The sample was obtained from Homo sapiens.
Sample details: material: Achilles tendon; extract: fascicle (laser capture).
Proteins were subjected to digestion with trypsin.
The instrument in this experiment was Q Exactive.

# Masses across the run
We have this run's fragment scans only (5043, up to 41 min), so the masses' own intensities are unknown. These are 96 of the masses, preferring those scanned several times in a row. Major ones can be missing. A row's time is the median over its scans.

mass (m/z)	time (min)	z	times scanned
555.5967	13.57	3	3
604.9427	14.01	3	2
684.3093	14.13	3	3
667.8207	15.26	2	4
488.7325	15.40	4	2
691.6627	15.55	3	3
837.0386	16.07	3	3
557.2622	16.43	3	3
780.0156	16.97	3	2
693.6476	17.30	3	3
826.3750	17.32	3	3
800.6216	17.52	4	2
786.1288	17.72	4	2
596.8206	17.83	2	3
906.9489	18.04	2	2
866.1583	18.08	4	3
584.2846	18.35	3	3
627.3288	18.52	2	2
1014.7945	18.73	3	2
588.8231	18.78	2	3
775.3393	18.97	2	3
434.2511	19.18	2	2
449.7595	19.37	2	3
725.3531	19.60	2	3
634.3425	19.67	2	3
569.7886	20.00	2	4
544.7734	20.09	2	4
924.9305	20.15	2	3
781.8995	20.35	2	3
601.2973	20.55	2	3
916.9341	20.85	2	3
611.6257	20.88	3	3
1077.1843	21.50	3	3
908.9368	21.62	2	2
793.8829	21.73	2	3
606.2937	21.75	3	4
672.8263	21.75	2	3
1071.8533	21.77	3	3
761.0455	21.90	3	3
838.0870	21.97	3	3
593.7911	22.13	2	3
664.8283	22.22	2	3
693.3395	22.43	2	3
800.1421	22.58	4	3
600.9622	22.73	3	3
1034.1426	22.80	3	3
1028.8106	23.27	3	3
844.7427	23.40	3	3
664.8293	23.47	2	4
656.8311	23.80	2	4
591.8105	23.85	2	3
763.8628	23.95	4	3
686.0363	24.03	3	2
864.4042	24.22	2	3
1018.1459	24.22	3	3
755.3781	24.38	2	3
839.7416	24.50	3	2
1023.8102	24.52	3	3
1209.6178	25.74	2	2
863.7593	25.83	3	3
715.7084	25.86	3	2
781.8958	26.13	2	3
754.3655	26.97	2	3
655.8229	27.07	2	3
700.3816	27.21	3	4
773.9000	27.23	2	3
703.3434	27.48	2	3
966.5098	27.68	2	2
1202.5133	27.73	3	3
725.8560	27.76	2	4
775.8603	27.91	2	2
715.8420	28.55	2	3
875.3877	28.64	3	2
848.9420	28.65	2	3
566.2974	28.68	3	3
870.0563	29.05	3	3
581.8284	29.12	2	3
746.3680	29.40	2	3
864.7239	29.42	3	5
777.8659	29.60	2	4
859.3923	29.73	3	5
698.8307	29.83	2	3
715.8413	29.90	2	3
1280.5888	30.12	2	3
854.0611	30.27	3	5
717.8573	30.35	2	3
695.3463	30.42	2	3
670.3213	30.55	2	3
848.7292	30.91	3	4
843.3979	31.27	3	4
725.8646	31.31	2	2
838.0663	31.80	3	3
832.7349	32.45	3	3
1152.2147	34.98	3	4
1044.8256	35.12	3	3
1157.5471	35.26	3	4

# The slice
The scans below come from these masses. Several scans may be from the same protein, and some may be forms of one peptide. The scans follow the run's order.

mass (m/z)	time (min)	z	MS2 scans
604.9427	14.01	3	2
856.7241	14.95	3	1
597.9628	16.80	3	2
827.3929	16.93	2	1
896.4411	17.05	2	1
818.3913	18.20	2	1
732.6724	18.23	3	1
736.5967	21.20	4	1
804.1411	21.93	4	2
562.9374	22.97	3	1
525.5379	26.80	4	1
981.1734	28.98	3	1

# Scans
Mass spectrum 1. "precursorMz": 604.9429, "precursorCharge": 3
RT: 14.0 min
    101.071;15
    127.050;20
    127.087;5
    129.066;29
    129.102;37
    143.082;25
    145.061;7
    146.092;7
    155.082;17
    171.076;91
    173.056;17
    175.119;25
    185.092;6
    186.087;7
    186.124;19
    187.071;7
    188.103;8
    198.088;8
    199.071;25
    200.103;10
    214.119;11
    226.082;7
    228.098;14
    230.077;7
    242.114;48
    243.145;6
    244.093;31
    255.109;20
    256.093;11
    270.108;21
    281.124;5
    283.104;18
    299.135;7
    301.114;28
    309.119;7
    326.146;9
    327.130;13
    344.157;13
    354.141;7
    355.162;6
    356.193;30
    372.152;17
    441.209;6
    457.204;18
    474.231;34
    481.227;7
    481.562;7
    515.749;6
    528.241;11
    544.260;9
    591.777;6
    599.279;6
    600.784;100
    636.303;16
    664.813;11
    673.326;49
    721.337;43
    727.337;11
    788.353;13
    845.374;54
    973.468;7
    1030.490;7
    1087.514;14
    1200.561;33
Peak annotations: y1 +R (175.119); y4 +P[Oxidation]GE (474.231); y7 +AGA (673.326); y8 +D (788.353); y9 +G (845.374); y10 +K (973.468); y11 +G (1030.490); y11²⁺ (515.749); y12 +G (1087.514); y12²⁺ (544.260); y13 +P[Oxidation] (1200.561); y13²⁺ (600.784); y14²⁺ +A (636.303); y15²⁺ +G (664.813); y16²⁺ +P[Oxidation] (721.337); b2 +GD (173.056); b3 +A (244.093); b4 +G (301.114); b5 +A (372.152); y3-NH3 (344.157); y4-NH3 (457.204); y5-NH3 (528.241); y13-H2O²⁺ (591.777); b3-H2O (226.082); b4-H2O (283.104); b5-H2O (354.141); a2 (145.061); internal-AG-CO (101.071); internal-AG (129.066); internal-P[Oxidation]G-CO (143.082); internal-P[Oxidation]G (171.076); internal-AP[Oxidation] (185.092); internal-GK (186.124); internal-DA (187.071); internal-AGA (200.103); internal-P[Oxidation]GG (228.098); internal-GAP[Oxidation] (242.114); internal-GGK (243.145); internal-GAP[Oxidation]G (299.135); internal-P[Oxidation]GAP[Oxidation] (355.162); internal-P[Oxidation]GGK (356.193)
Peptide call: GDAGAP[Oxidation]GAP[Oxidation]GGKGDAGAP[Oxidation]GER, probability 0.75
Protein: Collagen alpha-1(III) chain (COL3A1, P02461), if the peptide is right

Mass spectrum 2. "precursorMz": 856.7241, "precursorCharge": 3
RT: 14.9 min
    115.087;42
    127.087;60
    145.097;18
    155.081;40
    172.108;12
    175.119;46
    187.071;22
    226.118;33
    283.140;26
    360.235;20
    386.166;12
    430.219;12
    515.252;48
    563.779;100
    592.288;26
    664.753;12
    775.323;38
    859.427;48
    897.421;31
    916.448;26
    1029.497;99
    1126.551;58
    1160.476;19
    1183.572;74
Peak annotations: nothing assigned
Peptide call: none found

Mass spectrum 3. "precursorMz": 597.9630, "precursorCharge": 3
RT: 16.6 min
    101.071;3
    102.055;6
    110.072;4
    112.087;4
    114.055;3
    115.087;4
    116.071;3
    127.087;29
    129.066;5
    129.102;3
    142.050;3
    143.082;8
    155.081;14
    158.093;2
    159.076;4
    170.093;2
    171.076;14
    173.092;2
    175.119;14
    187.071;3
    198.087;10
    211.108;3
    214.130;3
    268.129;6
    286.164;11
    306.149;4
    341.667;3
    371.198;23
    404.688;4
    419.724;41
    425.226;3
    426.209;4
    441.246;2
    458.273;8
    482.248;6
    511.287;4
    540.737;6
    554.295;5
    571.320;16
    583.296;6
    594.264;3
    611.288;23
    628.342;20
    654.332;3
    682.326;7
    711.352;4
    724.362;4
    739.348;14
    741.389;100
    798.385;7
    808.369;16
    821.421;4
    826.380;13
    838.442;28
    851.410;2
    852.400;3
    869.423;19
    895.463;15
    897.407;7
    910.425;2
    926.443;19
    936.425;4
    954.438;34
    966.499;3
Peak annotations: y1 +R (175.119); y4 +P[Oxidation]GL (458.273); y5 +P[Oxidation] (571.320); y5²⁺ (286.164); y6 +G (628.342); y7 +P[Oxidation] (741.389); y7²⁺ (371.198); y8 +P (838.442); y8²⁺ (419.724); y9 +G (895.463); y10 +A (966.499); b2 +RG (214.130); b4 +PN (425.226); b5 +G (482.248); b6 +E (611.288); b6²⁺ (306.149); b7 +A (682.326); b7²⁺ (341.667); b8 +G (739.348); b9 +S (826.380); b11 +AG (954.438); y1-NH3 (158.093); y4-NH3 (441.246); y5-NH3 (554.295); y7-NH3 (724.362); y8-NH3 (821.421); b6-NH3 (594.264); b9-H2O (808.369); b9-H2O²⁺ (404.688); b11-H2O (936.425); a6 (583.296); a7 (654.332); a8 (711.352); a9 (798.385); a11 (926.443); internal-AG-CO (101.071); internal-GP-CO (127.087); internal-AG (129.066); internal-P[Oxidation]G-CO (143.082); internal-GP (155.081); internal-SA (159.076); internal-P[Oxidation]G (171.076); internal-GE (187.071); internal-PP[Oxidation] (211.108); internal-GPP[Oxidation] (268.129); imm E (102.055); imm R-NH3 (112.087)
Peptide call: RGPNGEAGSAGPP[Oxidation]GP[Oxidation]P[Oxidation]GLR, probability 0.75
Protein: Collagen alpha-2(I) chain (COL1A2, P08123), if the peptide is right

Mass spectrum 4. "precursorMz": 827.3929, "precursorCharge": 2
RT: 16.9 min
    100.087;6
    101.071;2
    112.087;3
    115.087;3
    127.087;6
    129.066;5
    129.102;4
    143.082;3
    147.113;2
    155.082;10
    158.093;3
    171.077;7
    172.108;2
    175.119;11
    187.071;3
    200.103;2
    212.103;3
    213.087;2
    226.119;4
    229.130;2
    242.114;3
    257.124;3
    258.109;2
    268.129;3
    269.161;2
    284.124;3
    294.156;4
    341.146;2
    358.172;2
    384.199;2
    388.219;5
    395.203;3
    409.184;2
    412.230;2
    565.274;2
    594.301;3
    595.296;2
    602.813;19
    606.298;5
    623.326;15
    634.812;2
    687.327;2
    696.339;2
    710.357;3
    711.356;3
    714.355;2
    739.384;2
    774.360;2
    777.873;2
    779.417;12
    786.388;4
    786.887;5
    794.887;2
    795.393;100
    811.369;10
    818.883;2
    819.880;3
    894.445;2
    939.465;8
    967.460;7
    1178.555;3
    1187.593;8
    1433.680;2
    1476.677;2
Peak annotations: y1 +R (175.119); y7 (687.327); y8 +V (786.388); y13²⁺ (634.812); b2 +GA (129.066); b3 +A (200.103); b4 +G (257.124); b8 (696.339); b9 +D (811.369); b11 +GV (967.460); b14 +PGG (1178.555); y1-NH3 (158.093); y4-CH4SO (412.230); y7-CH4SO (623.326); y9-CH4SO (779.417); y10-CH4SO (894.445); y13-CH4SO²⁺ (602.813); a2 (101.071); a3 (172.108); a4 (229.130); a11 (939.465); prec-CH4SO²⁺ (795.393); prec-NH3²⁺ (818.883); imm R-NH3 (112.087)
Peptide call: GAAGEPGRDGVPGGPGM[Oxidation]R, probability 0.95
Protein: Collagen alpha-1(III) chain (COL3A1, P02461)

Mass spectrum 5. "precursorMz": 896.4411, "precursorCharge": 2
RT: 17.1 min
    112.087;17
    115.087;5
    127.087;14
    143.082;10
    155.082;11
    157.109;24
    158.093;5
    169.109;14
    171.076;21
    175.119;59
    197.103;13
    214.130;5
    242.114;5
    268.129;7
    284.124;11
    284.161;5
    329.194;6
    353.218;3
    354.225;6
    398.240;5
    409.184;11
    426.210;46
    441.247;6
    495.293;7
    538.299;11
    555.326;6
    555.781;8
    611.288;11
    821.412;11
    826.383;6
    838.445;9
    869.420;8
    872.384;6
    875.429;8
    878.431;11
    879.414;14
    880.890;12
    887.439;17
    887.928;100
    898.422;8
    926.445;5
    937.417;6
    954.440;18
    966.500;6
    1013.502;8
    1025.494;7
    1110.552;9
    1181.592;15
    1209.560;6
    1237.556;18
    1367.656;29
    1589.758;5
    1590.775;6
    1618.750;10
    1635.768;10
Peak annotations: y1 +R (175.119); y5 (555.326); y8 +P[Oxidation]P[Oxidation]G (838.445); y10 +AG (966.500); y12 +GS (1110.552); y12²⁺ (555.781); y13 +A (1181.592); y15 +GE (1367.656); y18 +GPN (1635.768); b2 +RG (214.130); b6 (611.288); b9 +AGS (826.383); b11 +AG (954.440); b14 +P[Oxidation]P[Oxidation]G (1237.556); y1-H2O (157.109); y1-NH3 (158.093); y4-NH3 (441.247); y5-NH3 (538.299); y8-NH3 (821.412); y9-NH3 (878.431); y18-NH3 (1618.750); b2-NH3 (197.103); b10-H2O (879.414); b11-NH3 (937.417); a11 (926.445); a14 (1209.560); prec-H2O²⁺ (887.439); prec-NH3²⁺ (887.928); internal-GP-CO (127.087); internal-GP[Oxidation]-CO (143.082); internal-GP (155.082); internal-GP[Oxidation] (171.076); internal-AGP[Oxidation] (242.114); internal-P[Oxidation]GP (268.129); internal-GP[Oxidation]P[Oxidation] (284.124); internal-P[Oxidation]GL (284.161); imm R-NH3 (112.087)
Peptide call: RGPNGEAGSAGP[Oxidation]P[Oxidation]GPP[Oxidation]GLR, probability 0.75
Protein: Collagen alpha-2(I) chain (COL1A2, P08123), if the peptide is right

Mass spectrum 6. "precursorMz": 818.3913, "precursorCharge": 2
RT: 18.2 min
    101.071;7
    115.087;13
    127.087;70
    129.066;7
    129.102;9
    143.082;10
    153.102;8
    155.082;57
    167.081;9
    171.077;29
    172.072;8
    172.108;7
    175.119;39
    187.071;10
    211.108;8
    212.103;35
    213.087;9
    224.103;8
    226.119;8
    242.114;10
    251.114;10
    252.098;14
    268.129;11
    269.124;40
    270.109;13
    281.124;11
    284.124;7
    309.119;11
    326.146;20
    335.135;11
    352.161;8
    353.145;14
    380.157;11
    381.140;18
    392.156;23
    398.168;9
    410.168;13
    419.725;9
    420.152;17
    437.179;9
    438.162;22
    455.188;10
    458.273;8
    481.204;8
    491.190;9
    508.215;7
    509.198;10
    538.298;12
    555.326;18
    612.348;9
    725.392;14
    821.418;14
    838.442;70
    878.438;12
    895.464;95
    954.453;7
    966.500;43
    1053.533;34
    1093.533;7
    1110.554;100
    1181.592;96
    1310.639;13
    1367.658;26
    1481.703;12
Peak annotations: y1 +R (175.119); y4 +P[Oxidation]GL (458.273); y5 +P (555.326); y6 +G (612.348); y7 +P[Oxidation] (725.392); y8 +P[Oxidation] (838.442); y9 +G (895.464); y10 +A (966.500); y11 +S (1053.533); y12 +G (1110.554); y13 +A (1181.592); y14 +E (1310.639); y15 +G (1367.658); y16 +N (1481.703); b2 +GP (155.082); b3 +N (269.124); b4 +G (326.146); b5 +E (455.188); y5-NH3 (538.298); y8-NH3 (821.418); y9-NH3 (878.438); y12-NH3 (1093.533); b3-H2O (251.114); b3-NH3 (252.098); b4-NH3 (309.119); b5-H2O (437.179); b5-NH3 (438.162); b6-H2O (508.215); b6-NH3 (509.198); a2 (127.087); internal-AG-CO (101.071); internal-AG (129.066); internal-GP[Oxidation]-CO (143.082); internal-GP[Oxidation] (171.077); internal-NG (172.072); internal-GE (187.071); internal-PP[Oxidation] (211.108); internal-PN (212.103); internal-AGP[Oxidation] (242.114); internal-P[Oxidation]GP (268.129); internal-GP[Oxidation]P[Oxidation] (284.124); internal-PNGE (398.168)
Peptide call: GPNGEAGSAGP[Oxidation]P[Oxidation]GPP[Oxidation]GLR, probability 0.75
Protein: Collagen alpha-2(I) chain (COL1A2, P08123), if the peptide is right

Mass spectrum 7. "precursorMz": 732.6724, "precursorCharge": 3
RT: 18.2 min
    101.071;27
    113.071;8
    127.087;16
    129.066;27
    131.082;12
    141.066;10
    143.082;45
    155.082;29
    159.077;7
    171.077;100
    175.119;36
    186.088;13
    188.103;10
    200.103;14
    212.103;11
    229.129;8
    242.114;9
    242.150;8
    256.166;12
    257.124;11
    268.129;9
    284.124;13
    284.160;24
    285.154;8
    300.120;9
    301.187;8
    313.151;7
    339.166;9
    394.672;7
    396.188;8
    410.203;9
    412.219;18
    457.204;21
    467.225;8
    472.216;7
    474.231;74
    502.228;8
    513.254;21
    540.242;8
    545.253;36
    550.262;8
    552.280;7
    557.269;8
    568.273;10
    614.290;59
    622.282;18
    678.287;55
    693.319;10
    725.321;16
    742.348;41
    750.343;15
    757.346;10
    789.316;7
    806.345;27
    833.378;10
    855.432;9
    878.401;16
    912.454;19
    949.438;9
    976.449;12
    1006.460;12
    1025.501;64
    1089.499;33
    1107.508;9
Peak annotations: y1 +R (175.119); y4 +P[Oxidation]GE (474.231); y6 +GM[Oxidation] (678.287); y7 +Q (806.345); y9 +GL (976.449); y10 +P[Oxidation] (1089.499); y10²⁺ (545.253); b2 +GA (129.066); b3 +A (200.103); b4 +G (257.124); b7 +P[Oxidation]P[Oxidation]G (540.242); b9 +PP[Oxidation] (750.343); b11 +GA (878.401); b12 +A (949.438); b13 +G (1006.460); b14 +T (1107.508); y4-NH3 (457.204); y5-CH4SO (557.269); y6-CH4SO (614.290); y7-CH4SO (742.348); y7-NH3 (789.316); y7-H2O²⁺ (394.672); y8-CH4SO (855.432); y9-CH4SO (912.454); y10-CH4SO (1025.501); y10-CH4SO²⁺ (513.254); a2 (101.071); a4 (229.129); internal-AGP[Oxidation] (242.114); internal-P[Oxidation]GP (268.129); internal-GP[Oxidation]P[Oxidation] (284.124); internal-P[Oxidation]GL (284.160); internal-P[Oxidation]GE (300.120); internal-AAGP[Oxidation] (313.151); internal-PP[Oxidation]GA (339.166); internal-PP[Oxidation]GAA (410.203); internal-P[Oxidation]GLQ (412.219); internal-PP[Oxidation]GAAG (467.225)
Peptide call: GAAGP[Oxidation]P[Oxidation]GPP[Oxidation]GAAGTP[Oxidation]GLQGM[Oxidation]P[Oxidation]GER, probability 0.55; GAAGPP[Oxidation]GP[Oxidation]P[Oxidation]GAAGTP[Oxidation]GLQGM[Oxidation]P[Oxidation]GER, probability 0.10
Protein: Collagen alpha-1(III) chain (COL3A1, P02461), if the peptide is right

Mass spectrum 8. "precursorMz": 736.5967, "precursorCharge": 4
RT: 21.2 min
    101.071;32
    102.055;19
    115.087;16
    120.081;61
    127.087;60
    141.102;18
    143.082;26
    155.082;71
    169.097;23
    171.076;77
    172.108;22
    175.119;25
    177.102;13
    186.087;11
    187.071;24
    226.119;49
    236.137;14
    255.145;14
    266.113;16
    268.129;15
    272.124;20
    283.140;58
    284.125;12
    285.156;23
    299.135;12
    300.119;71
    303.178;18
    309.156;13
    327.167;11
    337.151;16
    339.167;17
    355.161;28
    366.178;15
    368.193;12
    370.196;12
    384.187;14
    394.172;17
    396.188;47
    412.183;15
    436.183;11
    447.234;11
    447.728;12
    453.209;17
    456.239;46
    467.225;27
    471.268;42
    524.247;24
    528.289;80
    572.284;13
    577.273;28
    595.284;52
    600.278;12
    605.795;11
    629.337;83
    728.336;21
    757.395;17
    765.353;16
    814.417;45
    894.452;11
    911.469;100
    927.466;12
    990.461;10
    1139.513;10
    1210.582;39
Peak annotations: y1 +R (175.119); y3 +GA (303.178); y5 +PA (471.268); y5²⁺ (236.137); y6 +G (528.289); y7 +T (629.337); y8 +Q (757.395); y9 +G (814.417); y10 +P (911.469); y10²⁺ (456.239); y13 +P[Oxidation]GE (1210.582); y13²⁺ (605.795); b2 +GP (155.082); b3 +P[Oxidation] (268.129); b5 +GA (396.188); b6 +A (467.225); b7 +G (524.247); b8 +A (595.284); b10 +P[Oxidation]G (765.353); b12 +PQ (990.461); y8-H2O²⁺ (370.196); y10-NH3 (894.452); y10-H2O²⁺ (447.234); y10-NH3²⁺ (447.728); b8-H2O (577.273); a2 (127.087); a5 (368.193); internal-AA-CO (115.087); internal-PA-CO (141.102); internal-AA (143.082); internal-PA (169.097); internal-P[Oxidation]G (171.076); internal-QG (186.087); internal-GE (187.071); internal-PQ (226.119); internal-GEP-H2O (266.113); internal-GPQ (283.140); internal-GEP (284.125); internal-GAP[Oxidation]G (299.135); internal-GEP[Oxidation] (300.119); internal-TGPA (327.167); internal-PP[Oxidation]GA (339.167); internal-PAGE (355.161); internal-PGQT (384.187); internal-EPGQ (412.183); internal-P[Oxidation]GPQG (453.209); internal-P[Oxidation]GPQGF (600.278); imm Q (101.071); imm E (102.055); imm F (120.081)
Peptide call: GPP[Oxidation]GAAGAP[Oxidation]GPQGFQGPAGEP[Oxidation]GEPGQTGPAGAR, probability 0.70
Protein: Collagen alpha-2(I) chain (COL1A2, P08123), if the peptide is right

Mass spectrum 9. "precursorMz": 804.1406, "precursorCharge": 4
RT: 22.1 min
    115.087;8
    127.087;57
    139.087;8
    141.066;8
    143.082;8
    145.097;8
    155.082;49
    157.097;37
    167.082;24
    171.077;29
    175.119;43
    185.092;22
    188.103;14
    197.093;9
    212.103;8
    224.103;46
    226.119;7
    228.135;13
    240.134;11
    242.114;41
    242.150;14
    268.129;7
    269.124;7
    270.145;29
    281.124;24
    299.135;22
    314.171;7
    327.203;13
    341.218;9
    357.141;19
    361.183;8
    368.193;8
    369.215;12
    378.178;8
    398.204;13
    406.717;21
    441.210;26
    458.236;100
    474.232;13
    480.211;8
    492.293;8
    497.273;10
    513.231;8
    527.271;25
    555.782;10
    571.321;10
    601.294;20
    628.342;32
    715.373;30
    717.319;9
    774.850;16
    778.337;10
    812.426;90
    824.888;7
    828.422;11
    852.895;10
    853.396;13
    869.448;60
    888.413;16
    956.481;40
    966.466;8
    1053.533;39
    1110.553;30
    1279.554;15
Peak annotations: y1 +R (175.119); y3 +GE (361.183); y4 +P (458.236); y5 +L (571.321); y6 +G (628.342); y7 +S (715.373); y8 +P (812.426); y8²⁺ (406.717); y9 +G (869.448); y10 +S (956.481); y11 +P (1053.533); y11²⁺ (527.271); y12 +G (1110.553); y12²⁺ (555.782); b2 +GP (155.082); b3 +S (242.114); b4 +G (299.135); b14 (1279.554); b17²⁺ +P[Oxidation]GV (774.850); b19²⁺ +VG (852.895); b20²⁺ +A (888.413); b22²⁺ +VG (966.466); y4-NH3 (441.210); y8-NH3²⁺ (398.204); b3-H2O (224.103); b4-H2O (281.124); b5-H2O (378.178); a2 (127.087); internal-P[Oxidation]G-CO (143.082); internal-GV (157.097); internal-PS-H2O (167.082); internal-P[Oxidation]G (171.077); internal-PS (185.092); internal-AGP (226.119); internal-VGA (228.135); internal-GPP[Oxidation] (268.129); internal-P[Oxidation]GV (270.145); internal-VVGA (327.203); internal-GEP[Oxidation]G (357.141); internal-P[Oxidation]GVV (369.215); internal-P[Oxidation]GVVGA (497.273); b19²⁺ isotope (853.396)
Peptide call: GPSGPP[Oxidation]GP[Oxidation]DGNKGEP[Oxidation]GVVGAVGTAGPSGPSGLPGER, probability 0.40; GPSGP[Oxidation]P[Oxidation]GPDGNKGEP[Oxidation]GVVGAVGTAGPSGPSGLPGER, probability 0.15
Protein: Collagen alpha-2(I) chain (COL1A2, P08123), if the peptide is right

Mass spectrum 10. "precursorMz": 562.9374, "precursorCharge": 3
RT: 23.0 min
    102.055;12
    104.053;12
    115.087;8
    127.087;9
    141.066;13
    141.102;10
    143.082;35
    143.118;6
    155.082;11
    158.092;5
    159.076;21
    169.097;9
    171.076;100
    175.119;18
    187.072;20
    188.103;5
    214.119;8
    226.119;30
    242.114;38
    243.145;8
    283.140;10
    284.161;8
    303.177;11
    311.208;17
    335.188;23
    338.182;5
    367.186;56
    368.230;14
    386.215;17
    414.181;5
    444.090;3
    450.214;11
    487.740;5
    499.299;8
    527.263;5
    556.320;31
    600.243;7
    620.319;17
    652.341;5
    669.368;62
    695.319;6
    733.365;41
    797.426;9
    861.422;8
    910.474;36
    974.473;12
Peak annotations: y1 +R (175.119); y3 +GA (303.177); y4 +M[Oxidation] (450.214); y6 +GL (620.319); y7 +P[Oxidation] (733.365); y7²⁺ (367.186); y9 +GA (861.422); y10 +P[Oxidation] (974.473); y10²⁺ (487.740); b2 +GE (187.072); b7 (600.243); y1-NH3 (158.092); y4-CH4SO (386.215); y5-CH4SO (499.299); y6-CH4SO (556.320); y7-CH4SO (669.368); y7-CH4SO²⁺ (335.188); y9-CH4SO (797.426); y10-CH4SO (910.474); b8-H2O (695.319); a2 (159.076); internal-GPA (226.119); internal-P[Oxidation]GA (242.114); internal-GPAG (283.140); internal-GIP[Oxidation] (284.161); imm E (102.055); imm M (104.053)
Peptide call: GEMGPAGIP[Oxidation]GAP[Oxidation]GLM[Oxidation]GAR, probability 0.90
Protein: Collagen alpha-1(III) chain (COL3A1, P02461)

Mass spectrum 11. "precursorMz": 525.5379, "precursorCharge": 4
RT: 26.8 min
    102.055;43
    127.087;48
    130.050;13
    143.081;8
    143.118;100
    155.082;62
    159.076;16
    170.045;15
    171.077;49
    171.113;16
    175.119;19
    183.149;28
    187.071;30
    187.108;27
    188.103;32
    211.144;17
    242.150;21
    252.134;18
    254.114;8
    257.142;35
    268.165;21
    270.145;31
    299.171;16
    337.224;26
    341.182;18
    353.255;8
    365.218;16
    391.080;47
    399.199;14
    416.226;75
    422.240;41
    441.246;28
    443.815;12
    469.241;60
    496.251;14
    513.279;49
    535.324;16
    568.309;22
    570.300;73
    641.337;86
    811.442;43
Peak annotations: y1 +R (175.119); y4 +P[Oxidation]GA (416.226); y5 +P (513.279); y5²⁺ (257.142); y6 +G (570.300); y7 +A (641.337); y9 +GI (811.442); b2 +GL (171.113); b4 +P[Oxidation]G (341.182); b7 +VAG (568.309); y4-NH3 (399.199); y5-NH3 (496.251); b5-H2O (422.240); a2 (143.118); internal-PG-CO (127.087); internal-P[Oxidation]G-CO (143.081); internal-PG (155.082); internal-GE-CO (159.076); internal-P[Oxidation]G (171.077); internal-PL-CO (183.149); internal-GE (187.071); internal-PL (211.144); internal-GIA (242.150); internal-PGP (252.134); internal-GPL (268.165); internal-P[Oxidation]GV (270.145); internal-VAGA (299.171); internal-PGPL (365.218); internal-P[Oxidation]GVAGA (469.241); internal-PGPLGI (535.324); imm E (102.055)
Peptide call: GLP[Oxidation]GVAGAVGEPGPLGIAGPP[Oxidation]GAR, probability 0.35
Protein: Collagen alpha-2(I) chain (COL1A2, P08123), if the peptide is right

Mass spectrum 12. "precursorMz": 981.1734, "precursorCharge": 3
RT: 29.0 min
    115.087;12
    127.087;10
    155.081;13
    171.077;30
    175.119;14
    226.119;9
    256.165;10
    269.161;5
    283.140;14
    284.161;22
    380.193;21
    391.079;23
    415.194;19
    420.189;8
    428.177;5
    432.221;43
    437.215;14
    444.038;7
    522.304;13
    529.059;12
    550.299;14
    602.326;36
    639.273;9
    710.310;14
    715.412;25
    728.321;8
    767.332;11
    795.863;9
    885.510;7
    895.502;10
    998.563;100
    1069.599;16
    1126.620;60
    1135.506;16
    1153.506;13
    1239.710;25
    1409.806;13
Peak annotations: y1 +R (175.119); y4 +P[Oxidation]GS (432.221); y6 +GL (602.326); y7 +L (715.412); y9 +GI (885.510); y10 +P[Oxidation] (998.563); y11 +A (1069.599); y12 +G (1126.620); y13 +L (1239.710); y15 +GL (1409.806); b2 +GP (155.081); b5 +SGE (428.177); b9 (728.321); b14 (1153.506); y4-NH3 (415.194); b8-H2O (639.273); b9-H2O (710.310); b10-H2O (767.332); b14-H2O (1135.506); a2 (127.087); internal-P[Oxidation]G (171.077); internal-PQ (226.119); internal-GPQ (283.140); internal-P[Oxidation]GI (284.161); internal-PGPQ (380.193); internal-PGPQG (437.215); internal-PGPQGL (550.299)
Peptide call: GPSGEAGTAGPP[Oxidation]GTPGPQGLLGAP[Oxidation]GILGLP[Oxidation]GSR, probability 0.35
Protein: Collagen alpha-2(I) chain (COL1A2, P08123), if the peptide is right

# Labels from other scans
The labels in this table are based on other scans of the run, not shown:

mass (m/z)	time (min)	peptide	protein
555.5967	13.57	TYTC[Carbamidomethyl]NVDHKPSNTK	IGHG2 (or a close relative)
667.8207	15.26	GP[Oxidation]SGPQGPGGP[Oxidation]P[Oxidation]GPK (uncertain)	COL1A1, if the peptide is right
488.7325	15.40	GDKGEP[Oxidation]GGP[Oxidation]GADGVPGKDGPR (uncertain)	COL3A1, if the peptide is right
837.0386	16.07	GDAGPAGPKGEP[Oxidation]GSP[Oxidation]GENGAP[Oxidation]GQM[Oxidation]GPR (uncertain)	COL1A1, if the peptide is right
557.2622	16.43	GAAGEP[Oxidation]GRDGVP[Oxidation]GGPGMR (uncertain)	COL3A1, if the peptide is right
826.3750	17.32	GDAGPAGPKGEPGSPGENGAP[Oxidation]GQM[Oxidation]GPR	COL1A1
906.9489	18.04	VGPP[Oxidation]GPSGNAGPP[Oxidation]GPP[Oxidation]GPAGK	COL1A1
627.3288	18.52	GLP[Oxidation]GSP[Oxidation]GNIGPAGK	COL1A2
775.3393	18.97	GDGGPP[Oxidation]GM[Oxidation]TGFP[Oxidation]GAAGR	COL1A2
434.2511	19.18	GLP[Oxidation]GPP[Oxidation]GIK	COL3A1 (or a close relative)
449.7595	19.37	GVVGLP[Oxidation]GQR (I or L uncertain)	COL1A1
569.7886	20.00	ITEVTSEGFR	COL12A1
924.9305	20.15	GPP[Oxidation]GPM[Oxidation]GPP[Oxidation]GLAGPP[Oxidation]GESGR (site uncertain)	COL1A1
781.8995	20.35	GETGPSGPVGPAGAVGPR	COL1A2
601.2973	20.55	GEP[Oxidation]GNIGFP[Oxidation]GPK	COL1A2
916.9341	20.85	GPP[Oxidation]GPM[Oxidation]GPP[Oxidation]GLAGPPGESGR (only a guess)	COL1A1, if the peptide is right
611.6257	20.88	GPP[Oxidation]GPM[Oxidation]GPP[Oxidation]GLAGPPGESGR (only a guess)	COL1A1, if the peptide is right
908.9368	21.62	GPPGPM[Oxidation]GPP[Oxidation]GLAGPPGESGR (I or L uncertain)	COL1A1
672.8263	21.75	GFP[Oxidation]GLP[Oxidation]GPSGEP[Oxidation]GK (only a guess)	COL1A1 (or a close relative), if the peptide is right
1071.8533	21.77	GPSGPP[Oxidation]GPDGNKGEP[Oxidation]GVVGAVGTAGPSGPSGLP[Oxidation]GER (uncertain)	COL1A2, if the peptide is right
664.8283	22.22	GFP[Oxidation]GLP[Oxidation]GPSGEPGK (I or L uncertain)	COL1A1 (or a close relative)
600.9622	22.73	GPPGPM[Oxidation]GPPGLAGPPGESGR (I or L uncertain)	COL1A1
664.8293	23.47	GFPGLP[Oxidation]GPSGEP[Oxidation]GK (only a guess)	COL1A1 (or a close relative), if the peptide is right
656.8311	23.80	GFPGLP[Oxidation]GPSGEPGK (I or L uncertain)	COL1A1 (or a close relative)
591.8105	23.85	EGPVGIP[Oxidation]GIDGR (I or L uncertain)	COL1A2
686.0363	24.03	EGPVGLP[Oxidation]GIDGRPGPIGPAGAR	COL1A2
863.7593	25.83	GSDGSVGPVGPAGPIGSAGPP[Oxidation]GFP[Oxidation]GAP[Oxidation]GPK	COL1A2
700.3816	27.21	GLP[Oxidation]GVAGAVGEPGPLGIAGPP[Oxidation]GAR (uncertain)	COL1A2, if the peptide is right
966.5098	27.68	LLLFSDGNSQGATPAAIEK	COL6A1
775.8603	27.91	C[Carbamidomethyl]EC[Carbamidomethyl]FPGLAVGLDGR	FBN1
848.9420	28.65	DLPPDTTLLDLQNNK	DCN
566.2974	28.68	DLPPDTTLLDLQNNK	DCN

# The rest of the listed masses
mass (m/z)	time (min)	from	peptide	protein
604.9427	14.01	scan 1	GDAGAP[Oxidation]GAP[Oxidation]GGKGDAGAP[Oxidation]GER (uncertain)	COL3A1, if the peptide is right
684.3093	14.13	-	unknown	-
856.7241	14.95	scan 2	unknown	-
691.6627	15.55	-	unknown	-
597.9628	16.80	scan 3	RGPNGEAGSAGPP[Oxidation]GP[Oxidation]P[Oxidation]GLR (uncertain)	COL1A2, if the peptide is right
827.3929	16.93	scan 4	GAAGEPGRDGVPGGPGM[Oxidation]R	COL3A1
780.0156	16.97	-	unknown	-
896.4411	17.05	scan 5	RGPNGEAGSAGP[Oxidation]P[Oxidation]GPP[Oxidation]GLR (uncertain)	COL1A2, if the peptide is right
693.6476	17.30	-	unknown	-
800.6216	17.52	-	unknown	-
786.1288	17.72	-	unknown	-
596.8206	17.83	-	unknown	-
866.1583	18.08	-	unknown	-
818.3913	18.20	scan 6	GPNGEAGSAGP[Oxidation]P[Oxidation]GPP[Oxidation]GLR (uncertain)	COL1A2, if the peptide is right
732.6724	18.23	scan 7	GAAGP[Oxidation]P[Oxidation]GPP[Oxidation]GAAGTP[Oxidation]GLQGM[Oxidation]P[Oxidation]GER (uncertain)	COL3A1, if the peptide is right
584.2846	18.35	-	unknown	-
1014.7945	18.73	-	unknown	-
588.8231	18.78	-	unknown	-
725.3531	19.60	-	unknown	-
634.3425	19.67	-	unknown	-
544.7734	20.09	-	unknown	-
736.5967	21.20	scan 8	GPP[Oxidation]GAAGAP[Oxidation]GPQGFQGPAGEP[Oxidation]GEPGQTGPAGAR (uncertain)	COL1A2, if the peptide is right
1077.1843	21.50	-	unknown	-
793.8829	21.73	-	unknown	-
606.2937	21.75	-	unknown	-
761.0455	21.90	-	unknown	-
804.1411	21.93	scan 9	GPSGPP[Oxidation]GP[Oxidation]DGNKGEP[Oxidation]GVVGAVGTAGPSGPSGLPGER (only a guess)	COL1A2, if the peptide is right
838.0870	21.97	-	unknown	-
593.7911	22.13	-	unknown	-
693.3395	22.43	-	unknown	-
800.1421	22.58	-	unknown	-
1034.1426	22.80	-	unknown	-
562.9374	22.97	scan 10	GEMGPAGIP[Oxidation]GAP[Oxidation]GLM[Oxidation]GAR	COL3A1
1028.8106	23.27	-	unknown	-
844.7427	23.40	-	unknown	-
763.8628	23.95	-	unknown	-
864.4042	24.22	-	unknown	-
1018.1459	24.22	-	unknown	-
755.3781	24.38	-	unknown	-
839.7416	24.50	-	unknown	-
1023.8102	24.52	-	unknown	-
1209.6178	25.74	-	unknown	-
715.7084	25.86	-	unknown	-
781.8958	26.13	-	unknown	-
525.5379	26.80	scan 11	GLP[Oxidation]GVAGAVGEPGPLGIAGPP[Oxidation]GAR (only a guess)	COL1A2, if the peptide is right
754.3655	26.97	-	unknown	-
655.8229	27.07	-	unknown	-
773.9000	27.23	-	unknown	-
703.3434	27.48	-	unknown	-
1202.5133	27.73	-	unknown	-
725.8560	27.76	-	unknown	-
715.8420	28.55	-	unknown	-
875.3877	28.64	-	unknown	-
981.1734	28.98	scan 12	GPSGEAGTAGPP[Oxidation]GTPGPQGLLGAP[Oxidation]GILGLP[Oxidation]GSR (only a guess)	COL1A2, if the peptide is right
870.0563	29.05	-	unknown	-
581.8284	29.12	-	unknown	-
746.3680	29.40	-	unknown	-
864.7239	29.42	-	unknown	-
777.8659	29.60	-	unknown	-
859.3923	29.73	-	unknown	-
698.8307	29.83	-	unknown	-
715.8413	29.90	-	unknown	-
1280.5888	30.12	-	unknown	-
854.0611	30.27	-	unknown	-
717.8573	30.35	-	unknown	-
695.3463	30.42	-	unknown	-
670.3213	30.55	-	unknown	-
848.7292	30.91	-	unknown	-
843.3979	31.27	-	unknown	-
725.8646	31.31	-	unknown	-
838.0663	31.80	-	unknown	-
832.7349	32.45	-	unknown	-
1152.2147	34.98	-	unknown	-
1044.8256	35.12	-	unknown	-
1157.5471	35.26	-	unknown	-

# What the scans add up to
- Scans 4 and 10: 2 peptides of Collagen alpha-1(III) chain (COL3A1, P02461). These scans cover residues 396-413 and 519-536 of its 1466 residues. Scans 1 and 7 may belong here too.